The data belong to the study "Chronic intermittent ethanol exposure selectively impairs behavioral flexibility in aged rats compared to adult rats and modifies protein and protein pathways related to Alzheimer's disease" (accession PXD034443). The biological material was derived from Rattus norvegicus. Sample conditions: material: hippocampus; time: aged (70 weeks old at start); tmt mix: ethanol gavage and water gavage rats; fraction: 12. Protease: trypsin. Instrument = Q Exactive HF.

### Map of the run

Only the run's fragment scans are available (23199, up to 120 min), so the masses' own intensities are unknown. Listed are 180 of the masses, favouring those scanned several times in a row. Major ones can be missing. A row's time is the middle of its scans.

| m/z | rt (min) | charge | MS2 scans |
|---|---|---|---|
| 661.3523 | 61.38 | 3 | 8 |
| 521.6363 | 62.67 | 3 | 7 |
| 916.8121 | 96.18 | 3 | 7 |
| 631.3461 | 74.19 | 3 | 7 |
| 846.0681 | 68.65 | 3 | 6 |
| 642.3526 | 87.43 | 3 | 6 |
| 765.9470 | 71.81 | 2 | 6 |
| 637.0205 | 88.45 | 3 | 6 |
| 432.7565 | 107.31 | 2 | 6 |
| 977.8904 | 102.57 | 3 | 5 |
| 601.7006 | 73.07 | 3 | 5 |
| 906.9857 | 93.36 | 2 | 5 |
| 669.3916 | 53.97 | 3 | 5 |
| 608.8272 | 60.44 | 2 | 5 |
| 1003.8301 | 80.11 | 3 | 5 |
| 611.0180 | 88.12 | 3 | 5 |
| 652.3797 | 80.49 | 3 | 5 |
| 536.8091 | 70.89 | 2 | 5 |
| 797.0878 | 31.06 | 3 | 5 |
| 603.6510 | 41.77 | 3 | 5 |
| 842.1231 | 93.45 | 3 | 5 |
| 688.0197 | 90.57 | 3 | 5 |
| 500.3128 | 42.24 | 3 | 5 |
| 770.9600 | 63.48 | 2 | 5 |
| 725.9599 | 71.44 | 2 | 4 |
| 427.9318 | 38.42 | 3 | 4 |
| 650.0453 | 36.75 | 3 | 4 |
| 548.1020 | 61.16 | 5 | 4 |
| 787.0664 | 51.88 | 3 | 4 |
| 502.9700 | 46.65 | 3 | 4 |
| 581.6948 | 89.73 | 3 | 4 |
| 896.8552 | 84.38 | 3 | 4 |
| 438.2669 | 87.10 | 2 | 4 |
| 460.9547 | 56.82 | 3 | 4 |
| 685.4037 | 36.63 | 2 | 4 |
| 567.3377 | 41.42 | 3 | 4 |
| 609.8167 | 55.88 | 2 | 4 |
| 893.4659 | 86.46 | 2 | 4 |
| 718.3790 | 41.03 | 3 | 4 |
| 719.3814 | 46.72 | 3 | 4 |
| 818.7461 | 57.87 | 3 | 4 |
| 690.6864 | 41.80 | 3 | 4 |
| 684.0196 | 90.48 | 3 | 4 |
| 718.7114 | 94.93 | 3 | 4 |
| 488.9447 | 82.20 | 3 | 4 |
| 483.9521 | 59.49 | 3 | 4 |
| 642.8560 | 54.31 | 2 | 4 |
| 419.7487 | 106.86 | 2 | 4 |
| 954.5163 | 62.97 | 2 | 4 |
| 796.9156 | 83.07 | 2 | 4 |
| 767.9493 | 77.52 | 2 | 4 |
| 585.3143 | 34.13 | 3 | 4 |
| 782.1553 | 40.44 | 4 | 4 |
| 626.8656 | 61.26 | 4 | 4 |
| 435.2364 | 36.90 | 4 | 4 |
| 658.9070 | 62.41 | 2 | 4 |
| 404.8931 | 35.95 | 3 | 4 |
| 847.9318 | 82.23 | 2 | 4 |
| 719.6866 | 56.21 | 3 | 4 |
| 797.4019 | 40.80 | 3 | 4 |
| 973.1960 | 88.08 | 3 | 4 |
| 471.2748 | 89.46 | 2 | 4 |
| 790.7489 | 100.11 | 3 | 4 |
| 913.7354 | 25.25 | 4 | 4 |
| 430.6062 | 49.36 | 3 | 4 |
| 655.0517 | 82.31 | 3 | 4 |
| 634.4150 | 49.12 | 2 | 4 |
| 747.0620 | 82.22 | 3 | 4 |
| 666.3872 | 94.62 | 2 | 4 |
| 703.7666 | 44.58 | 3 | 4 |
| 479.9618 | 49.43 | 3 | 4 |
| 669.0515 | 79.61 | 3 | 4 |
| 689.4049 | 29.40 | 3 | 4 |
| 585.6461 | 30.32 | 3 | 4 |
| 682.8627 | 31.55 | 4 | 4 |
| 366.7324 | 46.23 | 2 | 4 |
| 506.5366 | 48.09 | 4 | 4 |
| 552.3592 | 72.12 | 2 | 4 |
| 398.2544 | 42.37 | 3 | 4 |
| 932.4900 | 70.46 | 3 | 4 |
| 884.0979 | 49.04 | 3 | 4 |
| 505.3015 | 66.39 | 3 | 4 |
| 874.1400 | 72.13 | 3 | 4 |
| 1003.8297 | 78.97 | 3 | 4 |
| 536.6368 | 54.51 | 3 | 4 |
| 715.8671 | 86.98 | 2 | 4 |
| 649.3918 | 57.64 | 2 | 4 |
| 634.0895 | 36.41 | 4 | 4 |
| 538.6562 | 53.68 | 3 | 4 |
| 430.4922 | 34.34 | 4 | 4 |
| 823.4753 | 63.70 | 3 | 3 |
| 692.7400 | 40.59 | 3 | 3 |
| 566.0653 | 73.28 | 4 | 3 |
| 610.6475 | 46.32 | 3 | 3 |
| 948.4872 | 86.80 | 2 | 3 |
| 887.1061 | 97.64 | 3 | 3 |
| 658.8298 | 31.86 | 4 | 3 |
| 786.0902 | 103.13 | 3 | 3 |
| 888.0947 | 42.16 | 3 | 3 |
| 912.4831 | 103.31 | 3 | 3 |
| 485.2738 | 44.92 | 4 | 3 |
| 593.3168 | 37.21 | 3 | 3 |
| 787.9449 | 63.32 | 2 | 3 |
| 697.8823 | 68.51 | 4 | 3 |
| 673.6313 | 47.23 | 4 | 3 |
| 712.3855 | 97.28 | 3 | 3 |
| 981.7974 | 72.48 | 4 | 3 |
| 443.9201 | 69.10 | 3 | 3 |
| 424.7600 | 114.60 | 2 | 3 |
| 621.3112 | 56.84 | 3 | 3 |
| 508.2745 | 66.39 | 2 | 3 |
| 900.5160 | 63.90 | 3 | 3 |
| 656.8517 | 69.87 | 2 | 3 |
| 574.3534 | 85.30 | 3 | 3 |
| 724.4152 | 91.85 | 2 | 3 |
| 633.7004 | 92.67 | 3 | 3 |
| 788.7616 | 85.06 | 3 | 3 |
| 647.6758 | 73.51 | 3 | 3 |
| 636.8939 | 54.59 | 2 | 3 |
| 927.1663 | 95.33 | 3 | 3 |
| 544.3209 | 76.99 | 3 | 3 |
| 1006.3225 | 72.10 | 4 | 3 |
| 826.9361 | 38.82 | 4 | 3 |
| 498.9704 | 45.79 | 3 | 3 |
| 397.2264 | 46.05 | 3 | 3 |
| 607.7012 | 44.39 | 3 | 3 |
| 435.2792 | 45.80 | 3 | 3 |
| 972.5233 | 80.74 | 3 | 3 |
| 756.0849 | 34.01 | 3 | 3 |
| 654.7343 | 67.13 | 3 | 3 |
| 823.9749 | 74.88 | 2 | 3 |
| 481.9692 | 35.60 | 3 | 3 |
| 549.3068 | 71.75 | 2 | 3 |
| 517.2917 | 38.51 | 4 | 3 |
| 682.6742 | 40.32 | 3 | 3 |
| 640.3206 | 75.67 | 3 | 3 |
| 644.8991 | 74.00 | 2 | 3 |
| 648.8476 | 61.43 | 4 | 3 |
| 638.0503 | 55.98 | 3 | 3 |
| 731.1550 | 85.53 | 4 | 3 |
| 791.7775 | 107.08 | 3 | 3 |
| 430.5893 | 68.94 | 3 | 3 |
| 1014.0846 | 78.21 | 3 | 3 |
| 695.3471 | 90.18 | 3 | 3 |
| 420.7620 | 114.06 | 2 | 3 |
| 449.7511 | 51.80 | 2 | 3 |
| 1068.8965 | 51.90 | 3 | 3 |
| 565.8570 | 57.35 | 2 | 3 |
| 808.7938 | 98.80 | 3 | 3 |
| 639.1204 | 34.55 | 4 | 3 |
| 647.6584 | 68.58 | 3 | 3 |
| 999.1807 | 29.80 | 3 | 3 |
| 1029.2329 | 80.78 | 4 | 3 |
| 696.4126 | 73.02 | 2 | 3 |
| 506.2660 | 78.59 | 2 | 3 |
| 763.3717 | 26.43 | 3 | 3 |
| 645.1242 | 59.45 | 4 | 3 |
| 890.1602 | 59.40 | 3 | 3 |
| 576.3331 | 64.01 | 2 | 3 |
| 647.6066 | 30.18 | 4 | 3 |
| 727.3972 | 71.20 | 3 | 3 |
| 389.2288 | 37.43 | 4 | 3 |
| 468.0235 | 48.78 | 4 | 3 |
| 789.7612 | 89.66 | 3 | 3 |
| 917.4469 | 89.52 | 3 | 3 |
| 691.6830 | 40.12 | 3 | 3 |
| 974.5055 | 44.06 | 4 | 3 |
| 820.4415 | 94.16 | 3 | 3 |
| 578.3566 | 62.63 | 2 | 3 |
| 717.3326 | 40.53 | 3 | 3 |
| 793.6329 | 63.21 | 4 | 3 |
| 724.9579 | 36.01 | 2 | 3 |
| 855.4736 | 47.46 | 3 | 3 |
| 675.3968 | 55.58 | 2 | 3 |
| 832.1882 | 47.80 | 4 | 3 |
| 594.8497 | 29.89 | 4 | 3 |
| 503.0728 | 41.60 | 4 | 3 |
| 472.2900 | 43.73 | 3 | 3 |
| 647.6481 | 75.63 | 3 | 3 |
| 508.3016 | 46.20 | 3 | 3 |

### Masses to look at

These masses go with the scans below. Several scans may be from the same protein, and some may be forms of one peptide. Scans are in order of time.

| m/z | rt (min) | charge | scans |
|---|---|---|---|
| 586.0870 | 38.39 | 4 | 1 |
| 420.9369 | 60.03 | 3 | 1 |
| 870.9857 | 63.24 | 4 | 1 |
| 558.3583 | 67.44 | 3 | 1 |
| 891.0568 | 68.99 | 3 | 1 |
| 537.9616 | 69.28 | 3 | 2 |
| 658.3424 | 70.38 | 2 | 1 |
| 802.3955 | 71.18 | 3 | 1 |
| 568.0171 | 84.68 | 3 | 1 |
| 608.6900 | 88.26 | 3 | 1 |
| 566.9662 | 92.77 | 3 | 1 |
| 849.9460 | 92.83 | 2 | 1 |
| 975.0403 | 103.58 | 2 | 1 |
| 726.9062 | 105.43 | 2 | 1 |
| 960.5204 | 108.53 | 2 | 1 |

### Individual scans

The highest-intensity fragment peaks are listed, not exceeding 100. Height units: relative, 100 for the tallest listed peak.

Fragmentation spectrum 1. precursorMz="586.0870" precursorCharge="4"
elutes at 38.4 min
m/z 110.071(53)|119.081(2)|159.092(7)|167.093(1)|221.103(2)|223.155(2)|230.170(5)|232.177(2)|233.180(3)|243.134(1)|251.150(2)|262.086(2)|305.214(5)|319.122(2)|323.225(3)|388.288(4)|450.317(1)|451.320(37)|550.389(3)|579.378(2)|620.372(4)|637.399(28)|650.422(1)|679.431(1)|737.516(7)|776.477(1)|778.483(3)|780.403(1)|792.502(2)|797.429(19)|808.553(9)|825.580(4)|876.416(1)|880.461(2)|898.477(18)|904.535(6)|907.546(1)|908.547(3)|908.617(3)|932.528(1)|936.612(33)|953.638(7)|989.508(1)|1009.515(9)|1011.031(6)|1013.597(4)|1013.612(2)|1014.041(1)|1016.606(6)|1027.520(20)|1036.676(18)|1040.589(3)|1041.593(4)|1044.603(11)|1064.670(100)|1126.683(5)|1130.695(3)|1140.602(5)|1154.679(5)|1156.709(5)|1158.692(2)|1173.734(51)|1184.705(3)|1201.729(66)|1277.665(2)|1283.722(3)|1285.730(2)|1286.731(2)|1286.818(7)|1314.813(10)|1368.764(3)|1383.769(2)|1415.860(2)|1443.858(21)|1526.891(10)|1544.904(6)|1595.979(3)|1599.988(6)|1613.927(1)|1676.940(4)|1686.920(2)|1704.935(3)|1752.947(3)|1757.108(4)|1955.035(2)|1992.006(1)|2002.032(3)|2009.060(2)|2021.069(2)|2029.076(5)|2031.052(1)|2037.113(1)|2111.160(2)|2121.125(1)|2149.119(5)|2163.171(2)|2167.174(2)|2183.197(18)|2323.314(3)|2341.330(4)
Proposed peptide: [+304.2071]-K[+304.2071]AQQHIETC[+57.0215]WK[+304.2071]
Confidence: 0.99
Protein: Formin-binding protein 1 (Fnbp1, Q8R511)
Peak labels:
451.320  y1
637.399  y2
797.429  y3
898.477  y4
1027.520  y5
1140.602  y6
1277.665  y7
737.516  b1
808.553  b2
936.612  b3
1064.670  b4
1201.729  b5
1314.813  b6
1443.858  b7
1544.904  b8
1704.935  b9
620.372  y2-NH3
780.403  y3-NH3
880.461  y4-H2O
1009.515  y5-H2O
1184.705  b5-NH3
1526.891  b8-H2O
1686.920  b9-H2O
908.617  a3
1036.676  a4
1173.734  a5
1286.818  a6
1415.860  a7
1676.940  a9
2341.330  precursor
223.155  int. HI-CO
243.134  int. IE
251.150  int. HI
262.086  int. TC[+57.0215]
110.071  immonium H
159.092  immonium W
305.214  tag ion

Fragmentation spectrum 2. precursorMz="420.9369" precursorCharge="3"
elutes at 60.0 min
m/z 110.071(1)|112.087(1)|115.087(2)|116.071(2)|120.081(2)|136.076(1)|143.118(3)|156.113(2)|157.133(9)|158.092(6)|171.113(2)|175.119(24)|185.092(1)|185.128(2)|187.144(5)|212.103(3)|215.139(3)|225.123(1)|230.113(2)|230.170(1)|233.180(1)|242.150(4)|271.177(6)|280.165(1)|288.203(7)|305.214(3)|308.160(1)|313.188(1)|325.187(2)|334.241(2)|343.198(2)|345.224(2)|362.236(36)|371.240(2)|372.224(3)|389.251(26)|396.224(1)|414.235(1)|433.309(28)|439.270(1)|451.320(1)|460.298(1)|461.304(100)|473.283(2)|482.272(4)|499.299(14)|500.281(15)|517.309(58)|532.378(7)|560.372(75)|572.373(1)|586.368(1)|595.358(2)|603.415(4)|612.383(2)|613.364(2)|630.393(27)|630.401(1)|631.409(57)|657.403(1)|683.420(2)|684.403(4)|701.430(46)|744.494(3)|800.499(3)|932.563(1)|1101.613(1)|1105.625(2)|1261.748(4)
Proposed peptide: [+304.2071]-GVVALQTLR
Confidence: 0.99
Protein: Calcium-independent phospholipase A2-gamma (Pnpla8, D3ZRC4)
Peak labels:
175.119  y1
288.203  y2
389.251  y3
517.309  y4
630.393  y5
701.430  y6
800.499  y7
362.236  b1
461.304  b2
560.372  b3
631.409  b4
744.494  b5
158.092  y1-NH3
271.177  y2-NH3
371.240  y3-H2O
372.224  y3-NH3
499.299  y4-H2O
500.281  y4-NH3
612.383  y5-H2O
613.364  y5-NH3
683.420  y6-H2O
684.403  y6-NH3
334.241  a1
433.309  a2
532.378  a3
603.415  a4
143.118  int. VA-CO
157.133  int. AL-CO
171.113  int. VA
185.128  int. AL
187.144  int. TL-CO
212.103  int. QT-H2O
215.139  int. TL
230.113  int. QT
242.150  int. LQ
313.188  int. ALQ
325.187  int. LQT-H2O
343.198  int. LQT
414.235  int. ALQT
112.087  immonium R-NH3
305.214  tag ion

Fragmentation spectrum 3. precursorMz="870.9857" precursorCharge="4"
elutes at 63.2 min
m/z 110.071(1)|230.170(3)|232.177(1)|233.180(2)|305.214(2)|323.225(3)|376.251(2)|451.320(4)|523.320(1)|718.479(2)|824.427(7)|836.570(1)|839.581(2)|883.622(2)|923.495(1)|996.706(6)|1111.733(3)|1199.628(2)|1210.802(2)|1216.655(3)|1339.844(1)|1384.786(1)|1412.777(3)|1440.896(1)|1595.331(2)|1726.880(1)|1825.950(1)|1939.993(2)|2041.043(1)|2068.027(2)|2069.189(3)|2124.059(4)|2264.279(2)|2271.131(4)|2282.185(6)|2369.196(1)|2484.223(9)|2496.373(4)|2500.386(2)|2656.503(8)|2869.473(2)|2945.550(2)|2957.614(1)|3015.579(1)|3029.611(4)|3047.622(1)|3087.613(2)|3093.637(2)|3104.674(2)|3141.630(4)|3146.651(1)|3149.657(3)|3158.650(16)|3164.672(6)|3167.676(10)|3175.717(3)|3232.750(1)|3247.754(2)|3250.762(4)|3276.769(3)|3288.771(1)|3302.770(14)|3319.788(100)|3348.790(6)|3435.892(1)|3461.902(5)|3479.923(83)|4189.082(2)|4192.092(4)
Proposed peptide: [+304.2071]-AFWDVHRPVPGC[+57.0215]VNTTEVDIK[+304.2071]K[+304.2071]
Confidence: 0.90
Protein: Regulator of G-protein signaling 7 (Rgs7, P49803)
Peak labels:
451.320  y1
883.622  y2
996.706  y3
1111.733  y4
1210.802  y5
1339.844  y6
1440.896  y7
376.251  b1
523.320  b2
824.427  b4
923.495  b5
1216.655  b7
1412.777  b9
1726.880  b12
1825.950  b13
1939.993  b14
2041.043  b15
2271.131  b17
1199.628  b7-NH3
1384.786  a9
110.071  immonium H
305.214  tag ion

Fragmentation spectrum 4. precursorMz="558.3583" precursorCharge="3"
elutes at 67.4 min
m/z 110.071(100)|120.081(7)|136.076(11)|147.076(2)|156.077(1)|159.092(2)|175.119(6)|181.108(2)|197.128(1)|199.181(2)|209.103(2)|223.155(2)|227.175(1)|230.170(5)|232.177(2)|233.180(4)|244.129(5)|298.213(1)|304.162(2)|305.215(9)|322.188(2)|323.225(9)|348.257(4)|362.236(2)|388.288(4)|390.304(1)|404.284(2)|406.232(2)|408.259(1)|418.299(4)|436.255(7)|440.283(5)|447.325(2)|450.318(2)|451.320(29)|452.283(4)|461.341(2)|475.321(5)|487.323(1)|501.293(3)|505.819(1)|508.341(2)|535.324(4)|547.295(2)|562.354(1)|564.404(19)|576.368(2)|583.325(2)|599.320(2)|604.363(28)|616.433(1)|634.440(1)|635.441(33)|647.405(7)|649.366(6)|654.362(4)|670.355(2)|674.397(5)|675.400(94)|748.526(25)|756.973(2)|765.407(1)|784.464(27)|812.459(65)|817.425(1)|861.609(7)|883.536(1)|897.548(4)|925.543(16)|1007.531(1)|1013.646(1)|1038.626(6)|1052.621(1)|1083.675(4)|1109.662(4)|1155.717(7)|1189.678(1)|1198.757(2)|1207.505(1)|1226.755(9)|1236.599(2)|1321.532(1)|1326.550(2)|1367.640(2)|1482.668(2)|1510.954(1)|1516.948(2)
Proposed peptide: [+304.2071]-GLEAHLIALK[+304.2071]
Confidence: 0.99
Protein: N-alpha-acetyltransferase 25, NatB auxiliary subunit (Naa25, Q6QI44)
Peak labels:
451.320  y1
564.404  y2
635.441  y3
748.526  y4
861.609  y5
1198.757  y8
362.236  b1
475.321  b2
604.363  b3
675.400  b4
812.459  b5
925.543  b6
1038.626  b7
1109.662  b8
447.325  a2
576.368  a3
647.405  a4
784.464  a5
897.548  a6
181.108  int. AH-CO
199.181  int. LI-CO
209.103  int. AH
227.175  int. LI
298.213  int. LIA
322.188  int. AHL
110.071  immonium H
305.215  tag ion

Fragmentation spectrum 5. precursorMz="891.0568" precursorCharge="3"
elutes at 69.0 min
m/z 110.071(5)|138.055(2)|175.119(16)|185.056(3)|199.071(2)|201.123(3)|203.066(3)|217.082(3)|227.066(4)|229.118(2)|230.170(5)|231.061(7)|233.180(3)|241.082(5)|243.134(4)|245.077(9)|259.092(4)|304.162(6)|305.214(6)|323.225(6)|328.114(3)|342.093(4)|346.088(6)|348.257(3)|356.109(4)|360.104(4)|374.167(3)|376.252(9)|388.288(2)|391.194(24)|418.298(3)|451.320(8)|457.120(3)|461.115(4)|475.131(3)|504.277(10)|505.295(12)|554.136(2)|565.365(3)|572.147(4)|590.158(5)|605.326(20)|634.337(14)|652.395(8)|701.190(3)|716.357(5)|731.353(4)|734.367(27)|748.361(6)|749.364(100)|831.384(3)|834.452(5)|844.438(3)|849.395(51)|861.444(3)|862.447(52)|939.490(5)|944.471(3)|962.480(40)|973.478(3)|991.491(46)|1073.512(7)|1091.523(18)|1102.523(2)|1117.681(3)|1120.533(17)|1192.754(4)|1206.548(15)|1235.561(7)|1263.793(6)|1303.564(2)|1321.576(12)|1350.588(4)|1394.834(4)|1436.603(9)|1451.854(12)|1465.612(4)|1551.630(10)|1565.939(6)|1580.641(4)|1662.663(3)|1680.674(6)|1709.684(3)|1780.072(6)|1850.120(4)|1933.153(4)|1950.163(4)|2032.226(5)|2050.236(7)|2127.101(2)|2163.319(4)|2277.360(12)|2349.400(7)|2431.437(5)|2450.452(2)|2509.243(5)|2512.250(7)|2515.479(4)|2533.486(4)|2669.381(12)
Proposed peptide: [+304.2071]-AEEDLEEDDDDELDETLSER
Confidence: 0.99
Protein: Mitochondrial import receptor subunit TOM22 homolog (Tomm22, Q75Q41)
Peak labels:
175.119  y1
304.162  y2
391.194  y3
504.277  y4
605.326  y5
734.367  y6
849.395  y7
962.480  y8
1091.523  y9
1206.548  y10
1321.576  y11
1436.603  y12
1551.630  y13
1680.674  y14
376.252  b1
505.295  b2
634.337  b3
749.364  b4
862.447  b5
991.491  b6
1120.533  b7
1235.561  b8
1350.588  b9
1465.612  b10
1580.641  b11
1709.684  b12
374.167  y3-NH3
716.357  y6-H2O
831.384  y7-H2O
944.471  y8-H2O
1073.512  y9-H2O
1303.564  y11-H2O
1662.663  y14-H2O
731.353  b4-H2O
844.438  b5-H2O
973.478  b6-H2O
1102.523  b7-H2O
348.257  a1
834.452  a5
199.071  int. SE-H2O
201.123  int. LS
203.066  int. DD-CO
217.082  int. SE
227.066  int. ED-H2O
229.118  int. DL
231.061  int. DD
241.082  int. EE-H2O
243.134  int. LE
245.077  int. ED
259.092  int. EE
342.093  int. EDD-H2O
346.088  int. DDD
360.104  int. EDD
461.115  int. DDDD
475.131  int. EDDD
305.214  tag ion

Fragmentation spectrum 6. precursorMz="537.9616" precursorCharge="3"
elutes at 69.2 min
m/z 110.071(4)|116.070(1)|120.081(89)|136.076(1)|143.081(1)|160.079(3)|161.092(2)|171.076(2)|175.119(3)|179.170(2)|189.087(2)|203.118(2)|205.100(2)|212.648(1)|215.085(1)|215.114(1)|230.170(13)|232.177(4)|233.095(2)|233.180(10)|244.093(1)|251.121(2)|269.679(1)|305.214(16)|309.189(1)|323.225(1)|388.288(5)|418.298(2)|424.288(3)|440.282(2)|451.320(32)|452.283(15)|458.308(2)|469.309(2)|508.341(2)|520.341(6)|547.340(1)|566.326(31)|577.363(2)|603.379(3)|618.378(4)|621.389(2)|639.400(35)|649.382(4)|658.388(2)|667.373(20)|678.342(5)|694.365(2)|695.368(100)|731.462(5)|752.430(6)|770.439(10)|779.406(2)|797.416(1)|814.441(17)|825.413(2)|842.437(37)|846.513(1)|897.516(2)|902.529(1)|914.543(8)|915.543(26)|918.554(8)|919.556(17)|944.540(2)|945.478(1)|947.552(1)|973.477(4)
Proposed peptide: [+304.2071]-FNEFMTSK[+304.2071]
Confidence: 0.99
Protein: Formin-binding protein 1 (Fnbp1, Q8R511)
Peak labels:
451.320  y1
269.679  y2^2
639.400  y3
770.439  y4
452.283  b1
566.326  b2
695.368  b3
842.437  b4
973.477  b5
520.341  y2-H2O
621.389  y3-H2O
752.430  y4-H2O
678.342  b3-NH3
825.413  b4-NH3
424.288  a1
667.373  a3
814.441  a4
945.478  a5
161.092  int. TS-CO
171.076  int. TS-H2O
189.087  int. TS
205.100  int. MT-CO
215.085  int. MT-H2O
233.095  int. MT
244.093  int. NE
120.081  immonium F
305.214  tag ion

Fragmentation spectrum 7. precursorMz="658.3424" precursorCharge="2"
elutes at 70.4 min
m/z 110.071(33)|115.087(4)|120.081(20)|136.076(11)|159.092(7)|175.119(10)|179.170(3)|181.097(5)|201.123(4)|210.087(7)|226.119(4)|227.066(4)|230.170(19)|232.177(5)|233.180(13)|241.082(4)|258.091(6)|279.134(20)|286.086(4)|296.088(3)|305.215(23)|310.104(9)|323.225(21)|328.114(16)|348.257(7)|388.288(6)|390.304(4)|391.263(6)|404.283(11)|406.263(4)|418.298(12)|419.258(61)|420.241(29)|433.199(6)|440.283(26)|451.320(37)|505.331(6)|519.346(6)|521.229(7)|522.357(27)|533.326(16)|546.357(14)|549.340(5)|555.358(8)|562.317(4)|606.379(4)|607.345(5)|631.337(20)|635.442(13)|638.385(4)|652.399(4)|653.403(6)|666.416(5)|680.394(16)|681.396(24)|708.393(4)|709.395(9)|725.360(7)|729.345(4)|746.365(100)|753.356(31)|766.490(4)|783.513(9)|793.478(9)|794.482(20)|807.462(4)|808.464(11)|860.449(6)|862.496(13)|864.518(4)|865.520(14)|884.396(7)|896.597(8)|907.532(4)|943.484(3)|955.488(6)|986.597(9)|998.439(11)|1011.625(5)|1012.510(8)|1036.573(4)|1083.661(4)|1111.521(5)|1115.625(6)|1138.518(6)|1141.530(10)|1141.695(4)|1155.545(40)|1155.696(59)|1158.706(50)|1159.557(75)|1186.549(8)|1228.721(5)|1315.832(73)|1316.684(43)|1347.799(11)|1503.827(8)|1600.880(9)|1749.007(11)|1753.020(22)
Proposed peptide: [+304.2071]-TLFEC[+57.0215]WR
Confidence: 0.90
Protein: Aldehyde oxidase 1 (Aox1, Q9Z0U5)
Peak labels:
175.119  y1
521.229  y3
406.263  b1
519.346  b2
666.416  b3
955.488  b5
120.081  immonium F
159.092  immonium W
305.215  tag ion

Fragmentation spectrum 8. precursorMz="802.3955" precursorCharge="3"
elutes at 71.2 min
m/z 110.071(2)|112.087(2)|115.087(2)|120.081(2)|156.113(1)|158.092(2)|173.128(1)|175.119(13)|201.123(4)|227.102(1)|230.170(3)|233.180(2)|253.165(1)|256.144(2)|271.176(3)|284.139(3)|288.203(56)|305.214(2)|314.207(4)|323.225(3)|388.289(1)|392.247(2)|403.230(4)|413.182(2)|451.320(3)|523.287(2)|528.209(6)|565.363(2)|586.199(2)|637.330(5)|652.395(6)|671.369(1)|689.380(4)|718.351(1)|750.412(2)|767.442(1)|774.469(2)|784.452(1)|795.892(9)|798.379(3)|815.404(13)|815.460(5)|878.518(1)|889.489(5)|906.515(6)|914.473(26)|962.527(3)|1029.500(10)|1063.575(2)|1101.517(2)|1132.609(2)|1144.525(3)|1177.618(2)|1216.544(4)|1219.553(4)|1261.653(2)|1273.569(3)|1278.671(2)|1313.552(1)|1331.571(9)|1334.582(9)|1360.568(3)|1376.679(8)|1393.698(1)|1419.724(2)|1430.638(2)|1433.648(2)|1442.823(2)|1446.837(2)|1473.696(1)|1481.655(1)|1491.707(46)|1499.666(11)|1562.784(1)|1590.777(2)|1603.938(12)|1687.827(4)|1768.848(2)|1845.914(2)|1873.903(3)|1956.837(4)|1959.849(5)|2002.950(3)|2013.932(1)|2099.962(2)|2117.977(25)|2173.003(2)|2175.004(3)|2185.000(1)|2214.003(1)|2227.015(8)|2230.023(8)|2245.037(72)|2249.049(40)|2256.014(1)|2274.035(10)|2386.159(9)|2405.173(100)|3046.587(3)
Proposed peptide: [+304.2071]-SMNLRPEEDDVPWEDLR
Confidence: 0.99
Protein: N-alpha-acetyltransferase 25, NatB auxiliary subunit (Naa25, Q6QI44)
Peak labels:
175.119  y1
288.203  y2
403.230  y3
718.351  y5
815.404  y6
914.473  y7
1029.500  y8
1144.525  y9
1273.569  y10
1499.666  y12
1768.848  y14
2013.932  y16
392.247  b1
523.287  b2
637.330  b3
750.412  b4
906.515  b5
1132.609  b7
1261.653  b8
1376.679  b9
1491.707  b10
1590.777  b11
795.892  b11^2
1687.827  b12
1873.903  b13
2002.950  b14
2117.977  b15
158.092  y1-NH3
271.176  y2-NH3
798.379  y6-NH3
1481.655  y12-H2O
889.489  b5-NH3
1473.696  b10-H2O
2099.962  b15-H2O
878.518  a5
1562.784  a11
1845.914  a13
2405.173  precursor
227.102  int. PE
256.144  int. PW-CO
284.139  int. PW
413.182  int. PWE
528.209  int. PWED
586.199  int. PEEDD
112.087  immonium R-NH3
305.214  tag ion

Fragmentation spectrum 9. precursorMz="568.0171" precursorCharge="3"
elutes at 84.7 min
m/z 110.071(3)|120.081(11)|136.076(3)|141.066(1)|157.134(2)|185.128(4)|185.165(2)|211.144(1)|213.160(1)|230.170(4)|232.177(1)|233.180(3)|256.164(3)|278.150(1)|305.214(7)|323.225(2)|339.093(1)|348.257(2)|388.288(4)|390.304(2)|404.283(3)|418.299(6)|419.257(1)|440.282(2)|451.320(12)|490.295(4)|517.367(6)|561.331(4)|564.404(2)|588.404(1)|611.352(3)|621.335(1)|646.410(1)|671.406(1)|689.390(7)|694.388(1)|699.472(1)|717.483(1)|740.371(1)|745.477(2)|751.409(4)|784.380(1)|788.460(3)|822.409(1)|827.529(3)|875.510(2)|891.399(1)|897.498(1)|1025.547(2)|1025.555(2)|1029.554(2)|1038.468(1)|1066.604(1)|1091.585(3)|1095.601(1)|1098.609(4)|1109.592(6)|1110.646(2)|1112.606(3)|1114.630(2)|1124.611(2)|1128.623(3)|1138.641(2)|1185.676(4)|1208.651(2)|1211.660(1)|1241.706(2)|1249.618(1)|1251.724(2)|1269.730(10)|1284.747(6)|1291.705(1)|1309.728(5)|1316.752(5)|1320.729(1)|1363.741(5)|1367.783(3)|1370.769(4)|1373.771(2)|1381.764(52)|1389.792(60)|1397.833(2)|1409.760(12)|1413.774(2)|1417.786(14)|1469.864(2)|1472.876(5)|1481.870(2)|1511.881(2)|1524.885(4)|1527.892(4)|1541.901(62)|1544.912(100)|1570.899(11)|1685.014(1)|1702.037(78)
Proposed peptide: [+304.2071]-LVASAEQLLK[+304.2071] with a sodium ion in place of a proton (+21.982 Da); the site is not settled
Confidence: 0.40
Close rivals: something else 0.60
Protein: Dipeptidyl peptidase 3 (Dpp3, O55096), if the peptide is right
Peak labels:
451.320  y1
564.404  y2
1114.630  y7
1185.676  y8
1284.747  y9
418.299  b1
517.367  b2
588.404  b3
897.498  b6
1025.555  b7
1138.641  b8
1251.724  b9
390.304  a1
1110.646  a8
1702.037  precursor
305.214  tag ion

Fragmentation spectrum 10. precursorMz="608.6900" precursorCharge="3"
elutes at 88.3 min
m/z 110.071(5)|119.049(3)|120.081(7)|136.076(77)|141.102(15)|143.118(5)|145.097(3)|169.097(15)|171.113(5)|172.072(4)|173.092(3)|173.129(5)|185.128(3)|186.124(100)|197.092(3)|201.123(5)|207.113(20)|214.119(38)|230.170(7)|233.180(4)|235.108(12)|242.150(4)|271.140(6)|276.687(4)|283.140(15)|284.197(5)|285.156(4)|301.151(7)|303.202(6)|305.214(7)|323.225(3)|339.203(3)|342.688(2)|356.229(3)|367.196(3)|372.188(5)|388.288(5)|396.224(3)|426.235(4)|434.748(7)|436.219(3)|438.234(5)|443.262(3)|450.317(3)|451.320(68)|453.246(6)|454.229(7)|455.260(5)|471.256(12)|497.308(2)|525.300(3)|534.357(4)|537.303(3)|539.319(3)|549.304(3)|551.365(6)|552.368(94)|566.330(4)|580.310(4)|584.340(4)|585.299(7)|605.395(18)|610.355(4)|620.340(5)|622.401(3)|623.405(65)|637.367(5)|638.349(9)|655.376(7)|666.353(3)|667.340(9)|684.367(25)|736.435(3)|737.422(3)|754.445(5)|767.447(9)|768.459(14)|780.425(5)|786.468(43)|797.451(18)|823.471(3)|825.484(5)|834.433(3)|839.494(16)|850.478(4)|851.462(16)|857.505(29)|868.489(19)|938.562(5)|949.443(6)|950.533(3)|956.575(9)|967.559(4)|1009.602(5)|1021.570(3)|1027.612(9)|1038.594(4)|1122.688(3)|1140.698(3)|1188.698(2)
Proposed peptide: NVSLGNVLAVAYATK[+304.2071]
Confidence: 0.99
Protein: Dipeptidyl peptidase 3 (Dpp3, O55096)
Peak labels:
451.320  y1
552.368  y2
276.687  y2^2
623.405  y3
786.468  y4
857.505  y5
956.575  y6
1027.612  y7
1140.698  y8
214.119  b2
301.151  b3
471.256  b5
585.299  b6
684.367  b7
797.451  b8
868.489  b9
967.559  b10
1038.594  b11
534.357  y2-H2O
605.395  y3-H2O
303.202  y3-H2O^2
768.459  y4-H2O
839.494  y5-H2O
938.562  y6-H2O
1009.602  y7-H2O
1122.688  y8-H2O
197.092  b2-NH3
283.140  b3-H2O
396.224  b4-H2O
453.246  b5-H2O
454.229  b5-NH3
666.353  b7-H2O
667.340  b7-NH3
780.425  b8-NH3
850.478  b9-H2O
851.462  b9-NH3
950.533  b10-NH3
1021.570  b11-NH3
186.124  a2
443.262  a5
143.118  int. LG-CO
145.097  int. AT-CO
171.113  int. LG
172.072  int. GN
173.092  int. AT
173.129  int. SL-CO
185.128  int. LA
201.123  int. SL
207.113  int. AY-CO
235.108  int. AY
242.150  int. AVA
271.140  int. GNV
284.197  int. VLA
285.156  int. LGN
372.188  int. SLGN
136.076  immonium Y
305.214  tag ion

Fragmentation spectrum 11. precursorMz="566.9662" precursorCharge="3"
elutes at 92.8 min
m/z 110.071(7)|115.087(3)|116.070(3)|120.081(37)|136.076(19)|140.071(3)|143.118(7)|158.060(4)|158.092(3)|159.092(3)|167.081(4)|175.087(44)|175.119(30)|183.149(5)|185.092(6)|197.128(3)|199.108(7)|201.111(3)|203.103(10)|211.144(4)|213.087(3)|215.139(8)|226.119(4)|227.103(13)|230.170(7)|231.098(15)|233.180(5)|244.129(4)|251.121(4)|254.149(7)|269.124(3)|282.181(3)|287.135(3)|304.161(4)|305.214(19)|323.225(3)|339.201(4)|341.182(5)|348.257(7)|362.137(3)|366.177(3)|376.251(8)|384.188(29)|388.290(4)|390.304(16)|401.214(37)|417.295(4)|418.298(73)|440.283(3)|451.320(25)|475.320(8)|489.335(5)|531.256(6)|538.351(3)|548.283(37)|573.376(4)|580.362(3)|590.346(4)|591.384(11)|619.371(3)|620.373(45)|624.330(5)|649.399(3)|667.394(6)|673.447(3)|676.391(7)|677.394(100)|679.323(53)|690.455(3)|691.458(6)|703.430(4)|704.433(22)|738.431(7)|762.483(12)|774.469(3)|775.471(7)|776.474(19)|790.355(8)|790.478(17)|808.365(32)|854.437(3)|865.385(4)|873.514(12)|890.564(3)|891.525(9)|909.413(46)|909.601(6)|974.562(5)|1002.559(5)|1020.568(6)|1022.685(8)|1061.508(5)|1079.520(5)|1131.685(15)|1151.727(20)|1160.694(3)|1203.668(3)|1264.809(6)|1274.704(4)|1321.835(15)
Proposed peptide: [+304.2071]-LW[+15.9949]GLTEMFPER
Confidence: 0.90
Protein: Mitochondrial import receptor subunit TOM22 homolog (Tomm22, Q75Q41)
Peak labels:
175.119  y1
304.161  y2
401.214  y3
201.111  y3^2
548.283  y4
679.323  y5
808.365  y6
909.413  y7
1079.520  y9
418.298  b1
620.373  b2
677.394  b3
790.478  b4
891.525  b5
1020.568  b6
158.092  y1-NH3
287.135  y2-NH3
384.188  y3-NH3
531.256  y4-NH3
790.355  y6-H2O
1061.508  y9-H2O
873.514  b5-H2O
1002.559  b6-H2O
390.304  a1
649.399  a3
762.483  a4
197.128  int. LT-H2O
199.108  int. PE-CO
203.103  int. TE-CO
213.087  int. TE-H2O
215.139  int. LT
227.103  int. PE
231.098  int. TE
362.137  int. TEM
120.081  immonium F
159.092  immonium W
305.214  tag ion

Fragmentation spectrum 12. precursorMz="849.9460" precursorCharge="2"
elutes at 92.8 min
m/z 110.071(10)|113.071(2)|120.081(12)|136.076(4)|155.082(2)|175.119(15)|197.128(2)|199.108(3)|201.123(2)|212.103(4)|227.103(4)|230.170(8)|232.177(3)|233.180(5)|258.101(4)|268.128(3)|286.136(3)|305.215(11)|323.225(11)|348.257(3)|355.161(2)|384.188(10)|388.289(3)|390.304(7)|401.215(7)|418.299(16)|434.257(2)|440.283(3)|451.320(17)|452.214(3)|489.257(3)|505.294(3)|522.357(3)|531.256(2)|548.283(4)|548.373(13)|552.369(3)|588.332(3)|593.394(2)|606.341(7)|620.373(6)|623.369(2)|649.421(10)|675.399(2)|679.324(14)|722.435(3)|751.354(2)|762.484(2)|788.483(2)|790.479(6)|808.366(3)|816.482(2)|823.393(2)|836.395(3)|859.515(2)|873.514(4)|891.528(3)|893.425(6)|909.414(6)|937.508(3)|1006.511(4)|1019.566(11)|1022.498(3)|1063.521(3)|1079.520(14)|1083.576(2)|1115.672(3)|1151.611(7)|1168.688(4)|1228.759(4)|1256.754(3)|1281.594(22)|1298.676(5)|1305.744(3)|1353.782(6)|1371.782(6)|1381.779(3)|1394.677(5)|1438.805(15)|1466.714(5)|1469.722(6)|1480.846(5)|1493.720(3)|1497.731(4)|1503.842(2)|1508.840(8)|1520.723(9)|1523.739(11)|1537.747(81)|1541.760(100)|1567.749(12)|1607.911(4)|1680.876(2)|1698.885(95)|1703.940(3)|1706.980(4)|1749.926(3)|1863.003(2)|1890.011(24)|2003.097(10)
The same neutral mass as scan 11, at another charge and at about the same time. The peaks in common include that scan's b5, y1, y3, y4, y5, y6, y7 and y9.
Proposed peptide: [+304.2071]-LW[+15.9949]GLTEMFPER
Confidence: 0.90
Protein: Mitochondrial import receptor subunit TOM22 homolog (Tomm22, Q75Q41)
Peak labels:
175.119  y1
401.215  y3
548.283  y4
679.324  y5
808.366  y6
909.414  y7
1022.498  y8
1079.520  y9
1281.594  y10
418.299  b1
620.373  b2
790.479  b4
891.528  b5
1151.611  b7
1298.676  b8
384.188  y3-NH3
531.256  y4-NH3
873.514  b5-H2O
390.304  a1
762.484  a4
1698.885  precursor
120.081  immonium F
305.215  tag ion

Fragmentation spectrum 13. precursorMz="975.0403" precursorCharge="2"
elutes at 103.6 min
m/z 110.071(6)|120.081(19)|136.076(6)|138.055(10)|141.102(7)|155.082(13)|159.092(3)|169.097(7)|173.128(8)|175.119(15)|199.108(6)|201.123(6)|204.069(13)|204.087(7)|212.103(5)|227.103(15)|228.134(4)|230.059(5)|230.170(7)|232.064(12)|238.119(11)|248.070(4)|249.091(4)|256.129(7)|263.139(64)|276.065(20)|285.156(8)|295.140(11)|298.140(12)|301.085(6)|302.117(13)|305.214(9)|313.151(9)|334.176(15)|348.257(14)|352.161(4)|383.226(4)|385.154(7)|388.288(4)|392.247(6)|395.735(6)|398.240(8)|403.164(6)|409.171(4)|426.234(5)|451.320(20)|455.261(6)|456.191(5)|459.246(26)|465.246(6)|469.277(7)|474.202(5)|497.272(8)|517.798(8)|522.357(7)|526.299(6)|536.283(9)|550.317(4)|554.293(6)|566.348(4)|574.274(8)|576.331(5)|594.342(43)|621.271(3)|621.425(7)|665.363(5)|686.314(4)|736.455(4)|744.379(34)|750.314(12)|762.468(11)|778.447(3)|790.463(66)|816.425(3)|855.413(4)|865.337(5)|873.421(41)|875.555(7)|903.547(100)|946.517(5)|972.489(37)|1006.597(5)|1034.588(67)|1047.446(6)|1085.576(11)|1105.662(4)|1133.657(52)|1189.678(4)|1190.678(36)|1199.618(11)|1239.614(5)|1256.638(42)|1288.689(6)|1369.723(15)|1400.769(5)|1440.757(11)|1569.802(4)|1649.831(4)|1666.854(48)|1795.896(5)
Proposed peptide: [+304.2071]-STTPVIMVGPGTGIAPF
Confidence: 0.99
Protein: NADPH--cytochrome P450 reductase (Por, P00388)
Peak labels:
263.139  y2
334.176  y3
816.425  y9
392.247  b1
594.342  b3
790.463  b5
903.547  b6
1034.588  b7
1133.657  b8
1190.678  b9
576.331  b3-H2O
566.348  a3
762.468  a5
875.555  a6
1006.597  a7
1105.662  a8
212.103  int. GPG
238.119  int. PGT-H2O
256.129  int. PGT
313.151  int. GPGT
426.234  int. PGTGI
497.272  int. PGTGIA
120.081  immonium F
305.214  tag ion

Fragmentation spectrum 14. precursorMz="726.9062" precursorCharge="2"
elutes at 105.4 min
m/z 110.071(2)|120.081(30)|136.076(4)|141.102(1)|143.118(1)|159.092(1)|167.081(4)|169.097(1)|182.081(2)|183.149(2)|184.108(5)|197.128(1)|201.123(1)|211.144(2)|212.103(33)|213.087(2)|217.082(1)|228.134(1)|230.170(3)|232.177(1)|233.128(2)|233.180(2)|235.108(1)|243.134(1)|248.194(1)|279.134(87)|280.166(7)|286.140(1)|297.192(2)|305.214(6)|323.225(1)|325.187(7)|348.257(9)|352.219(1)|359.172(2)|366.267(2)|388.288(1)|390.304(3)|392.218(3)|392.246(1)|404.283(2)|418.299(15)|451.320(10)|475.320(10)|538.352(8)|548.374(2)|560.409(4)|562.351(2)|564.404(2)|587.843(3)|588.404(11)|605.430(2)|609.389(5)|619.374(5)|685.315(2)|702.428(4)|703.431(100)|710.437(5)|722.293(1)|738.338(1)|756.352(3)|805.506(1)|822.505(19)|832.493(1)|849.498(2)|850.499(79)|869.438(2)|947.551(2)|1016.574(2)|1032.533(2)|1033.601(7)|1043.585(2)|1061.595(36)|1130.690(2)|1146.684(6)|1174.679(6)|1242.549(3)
Proposed peptide: [+304.2071]-LGLDFPNLPY
Confidence: 0.99
Protein: Glutathione S-transferase Mu 7 (Gstm7, P08009) (or a close relative)
Peak labels:
182.081  y1
279.134  y2
392.218  y3
418.299  b1
475.320  b2
588.404  b3
703.431  b4
850.499  b5
947.551  b6
1061.595  b7
1174.679  b8
832.493  b5-H2O
1043.585  b7-H2O
390.304  a1
560.409  a3
822.505  a5
1033.601  a7
1146.684  a8
183.149  int. LP-CO
184.108  int. PN-CO
211.144  int. LP
212.103  int. PN
228.134  int. NL
286.140  int. GLD
325.187  int. PNL
359.172  int. FPN
120.081  immonium F
136.076  immonium Y
305.214  tag ion

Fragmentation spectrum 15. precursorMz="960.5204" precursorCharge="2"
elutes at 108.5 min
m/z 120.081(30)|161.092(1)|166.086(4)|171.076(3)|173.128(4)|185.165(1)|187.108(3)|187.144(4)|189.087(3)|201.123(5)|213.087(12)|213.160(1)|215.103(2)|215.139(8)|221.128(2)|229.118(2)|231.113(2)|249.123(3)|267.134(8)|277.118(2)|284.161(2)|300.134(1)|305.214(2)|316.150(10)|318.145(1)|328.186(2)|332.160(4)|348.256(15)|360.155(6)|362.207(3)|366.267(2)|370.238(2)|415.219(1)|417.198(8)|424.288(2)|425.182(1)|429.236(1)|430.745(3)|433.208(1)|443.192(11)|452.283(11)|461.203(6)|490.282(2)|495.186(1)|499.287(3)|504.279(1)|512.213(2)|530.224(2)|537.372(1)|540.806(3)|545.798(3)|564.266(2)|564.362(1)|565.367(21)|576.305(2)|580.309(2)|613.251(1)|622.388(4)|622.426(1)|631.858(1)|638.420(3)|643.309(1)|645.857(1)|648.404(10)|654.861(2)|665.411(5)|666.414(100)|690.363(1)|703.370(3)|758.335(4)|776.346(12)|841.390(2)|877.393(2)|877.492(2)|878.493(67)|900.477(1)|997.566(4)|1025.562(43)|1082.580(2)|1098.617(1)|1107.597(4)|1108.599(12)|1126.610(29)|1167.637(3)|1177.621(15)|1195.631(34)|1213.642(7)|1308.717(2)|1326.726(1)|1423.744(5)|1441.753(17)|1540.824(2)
Proposed peptide: [+304.2071]-FLTPDFTSLDVLTF
Confidence: 0.99
Protein: Dipeptidyl peptidase 3 (Dpp3, O55096)
Peak labels:
166.086  y1
267.134  y2
452.283  b1
565.367  b2
666.414  b3
878.493  b5
1025.562  b6
1126.610  b7
1213.642  b8
1326.726  b9
1441.753  b10
1540.824  b11
249.123  y2-H2O
362.207  y3-H2O
576.305  y5-H2O
648.404  b3-H2O
1108.599  b7-H2O
1195.631  b8-H2O
1308.717  b9-H2O
1423.744  b10-H2O
424.288  a1
537.372  a2
638.420  a3
997.566  a6
1098.617  a7
161.092  int. TS-CO
171.076  int. TS-H2O
173.128  int. SL-CO
185.165  int. VL-CO
187.108  int. DV-CO
187.144  int. LT-CO
189.087  int. TS
201.123  int. SL
213.087  int. PD
213.160  int. VL
215.103  int. DV
215.139  int. LT
229.118  int. LD
316.150  int. SLD
328.186  int. LDV
360.155  int. PDF
415.219  int. SLDV
417.198  int. TSLD
429.236  int. DVLT
461.203  int. TPDF
120.081  immonium F
305.214  tag ion

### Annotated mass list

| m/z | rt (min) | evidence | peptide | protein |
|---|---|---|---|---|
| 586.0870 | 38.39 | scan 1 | [+304.2071]-K[+304.2071]AQQHIETC[+57.0215]WK[+304.2071] | Fnbp1 |
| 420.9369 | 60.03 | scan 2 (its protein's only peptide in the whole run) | [+304.2071]-GVVALQTLR | Pnpla8 (rests on one peptide) |
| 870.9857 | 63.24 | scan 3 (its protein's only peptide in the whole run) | [+304.2071]-AFWDVHRPVPGC[+57.0215]VNTTEVDIK[+304.2071]K[+304.2071] | Rgs7 (rests on one peptide) |
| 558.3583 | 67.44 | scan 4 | [+304.2071]-GLEAHLIALK[+304.2071] | Naa25 |
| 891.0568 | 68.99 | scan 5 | [+304.2071]-AEEDLEEDDDDELDETLSER | Tomm22 |
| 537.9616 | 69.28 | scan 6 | [+304.2071]-FNEFMTSK[+304.2071] | Fnbp1 |
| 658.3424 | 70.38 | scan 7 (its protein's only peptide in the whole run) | [+304.2071]-TLFEC[+57.0215]WR | Aox1 (rests on one peptide) |
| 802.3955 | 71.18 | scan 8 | [+304.2071]-SMNLRPEEDDVPWEDLR | Naa25 |
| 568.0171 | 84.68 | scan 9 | [+304.2071]-LVASAEQLLK[+304.2071] plus a sodium ion in place of a proton (+21.982 Da), site not determined (only a guess) | Dpp3, if the peptide is right |
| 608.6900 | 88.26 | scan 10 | NVSLGNVLAVAYATK[+304.2071] | Dpp3 |
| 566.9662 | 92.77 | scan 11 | [+304.2071]-LW[+15.9949]GLTEMFPER | Tomm22 |
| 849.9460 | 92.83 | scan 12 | [+304.2071]-LW[+15.9949]GLTEMFPER | Tomm22 |
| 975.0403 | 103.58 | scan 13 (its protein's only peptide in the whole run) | [+304.2071]-STTPVIMVGPGTGIAPF | Por (rests on one peptide) |
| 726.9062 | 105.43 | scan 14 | [+304.2071]-LGLDFPNLPY | Gstm7 (or a close relative) |
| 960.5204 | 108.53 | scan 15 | [+304.2071]-FLTPDFTSLDVLTF | Dpp3 |

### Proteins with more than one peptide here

- Scans 1 and 6: 2 peptides of Formin-binding protein 1 (Fnbp1, Q8R511). These scans cover residues 122-132 and 370-377 of its 616 residues.
- Scans 4 and 8: 2 peptides of N-alpha-acetyltransferase 25, NatB auxiliary subunit (Naa25, Q6QI44). These scans cover residues 637-653 and 910-919 of its 970 residues.
- Scans 5, 11 and 12: 2 peptides of Mitochondrial import receptor subunit TOM22 homolog (Tomm22, Q75Q41). These scans cover residues 28-58 of its 142 residues.
- Scans 10 and 15: 2 peptides of Dipeptidyl peptidase 3 (Dpp3, O55096). These scans cover residues 368-381 and 406-420 of its 738 residues. Scan 9 may belong here too.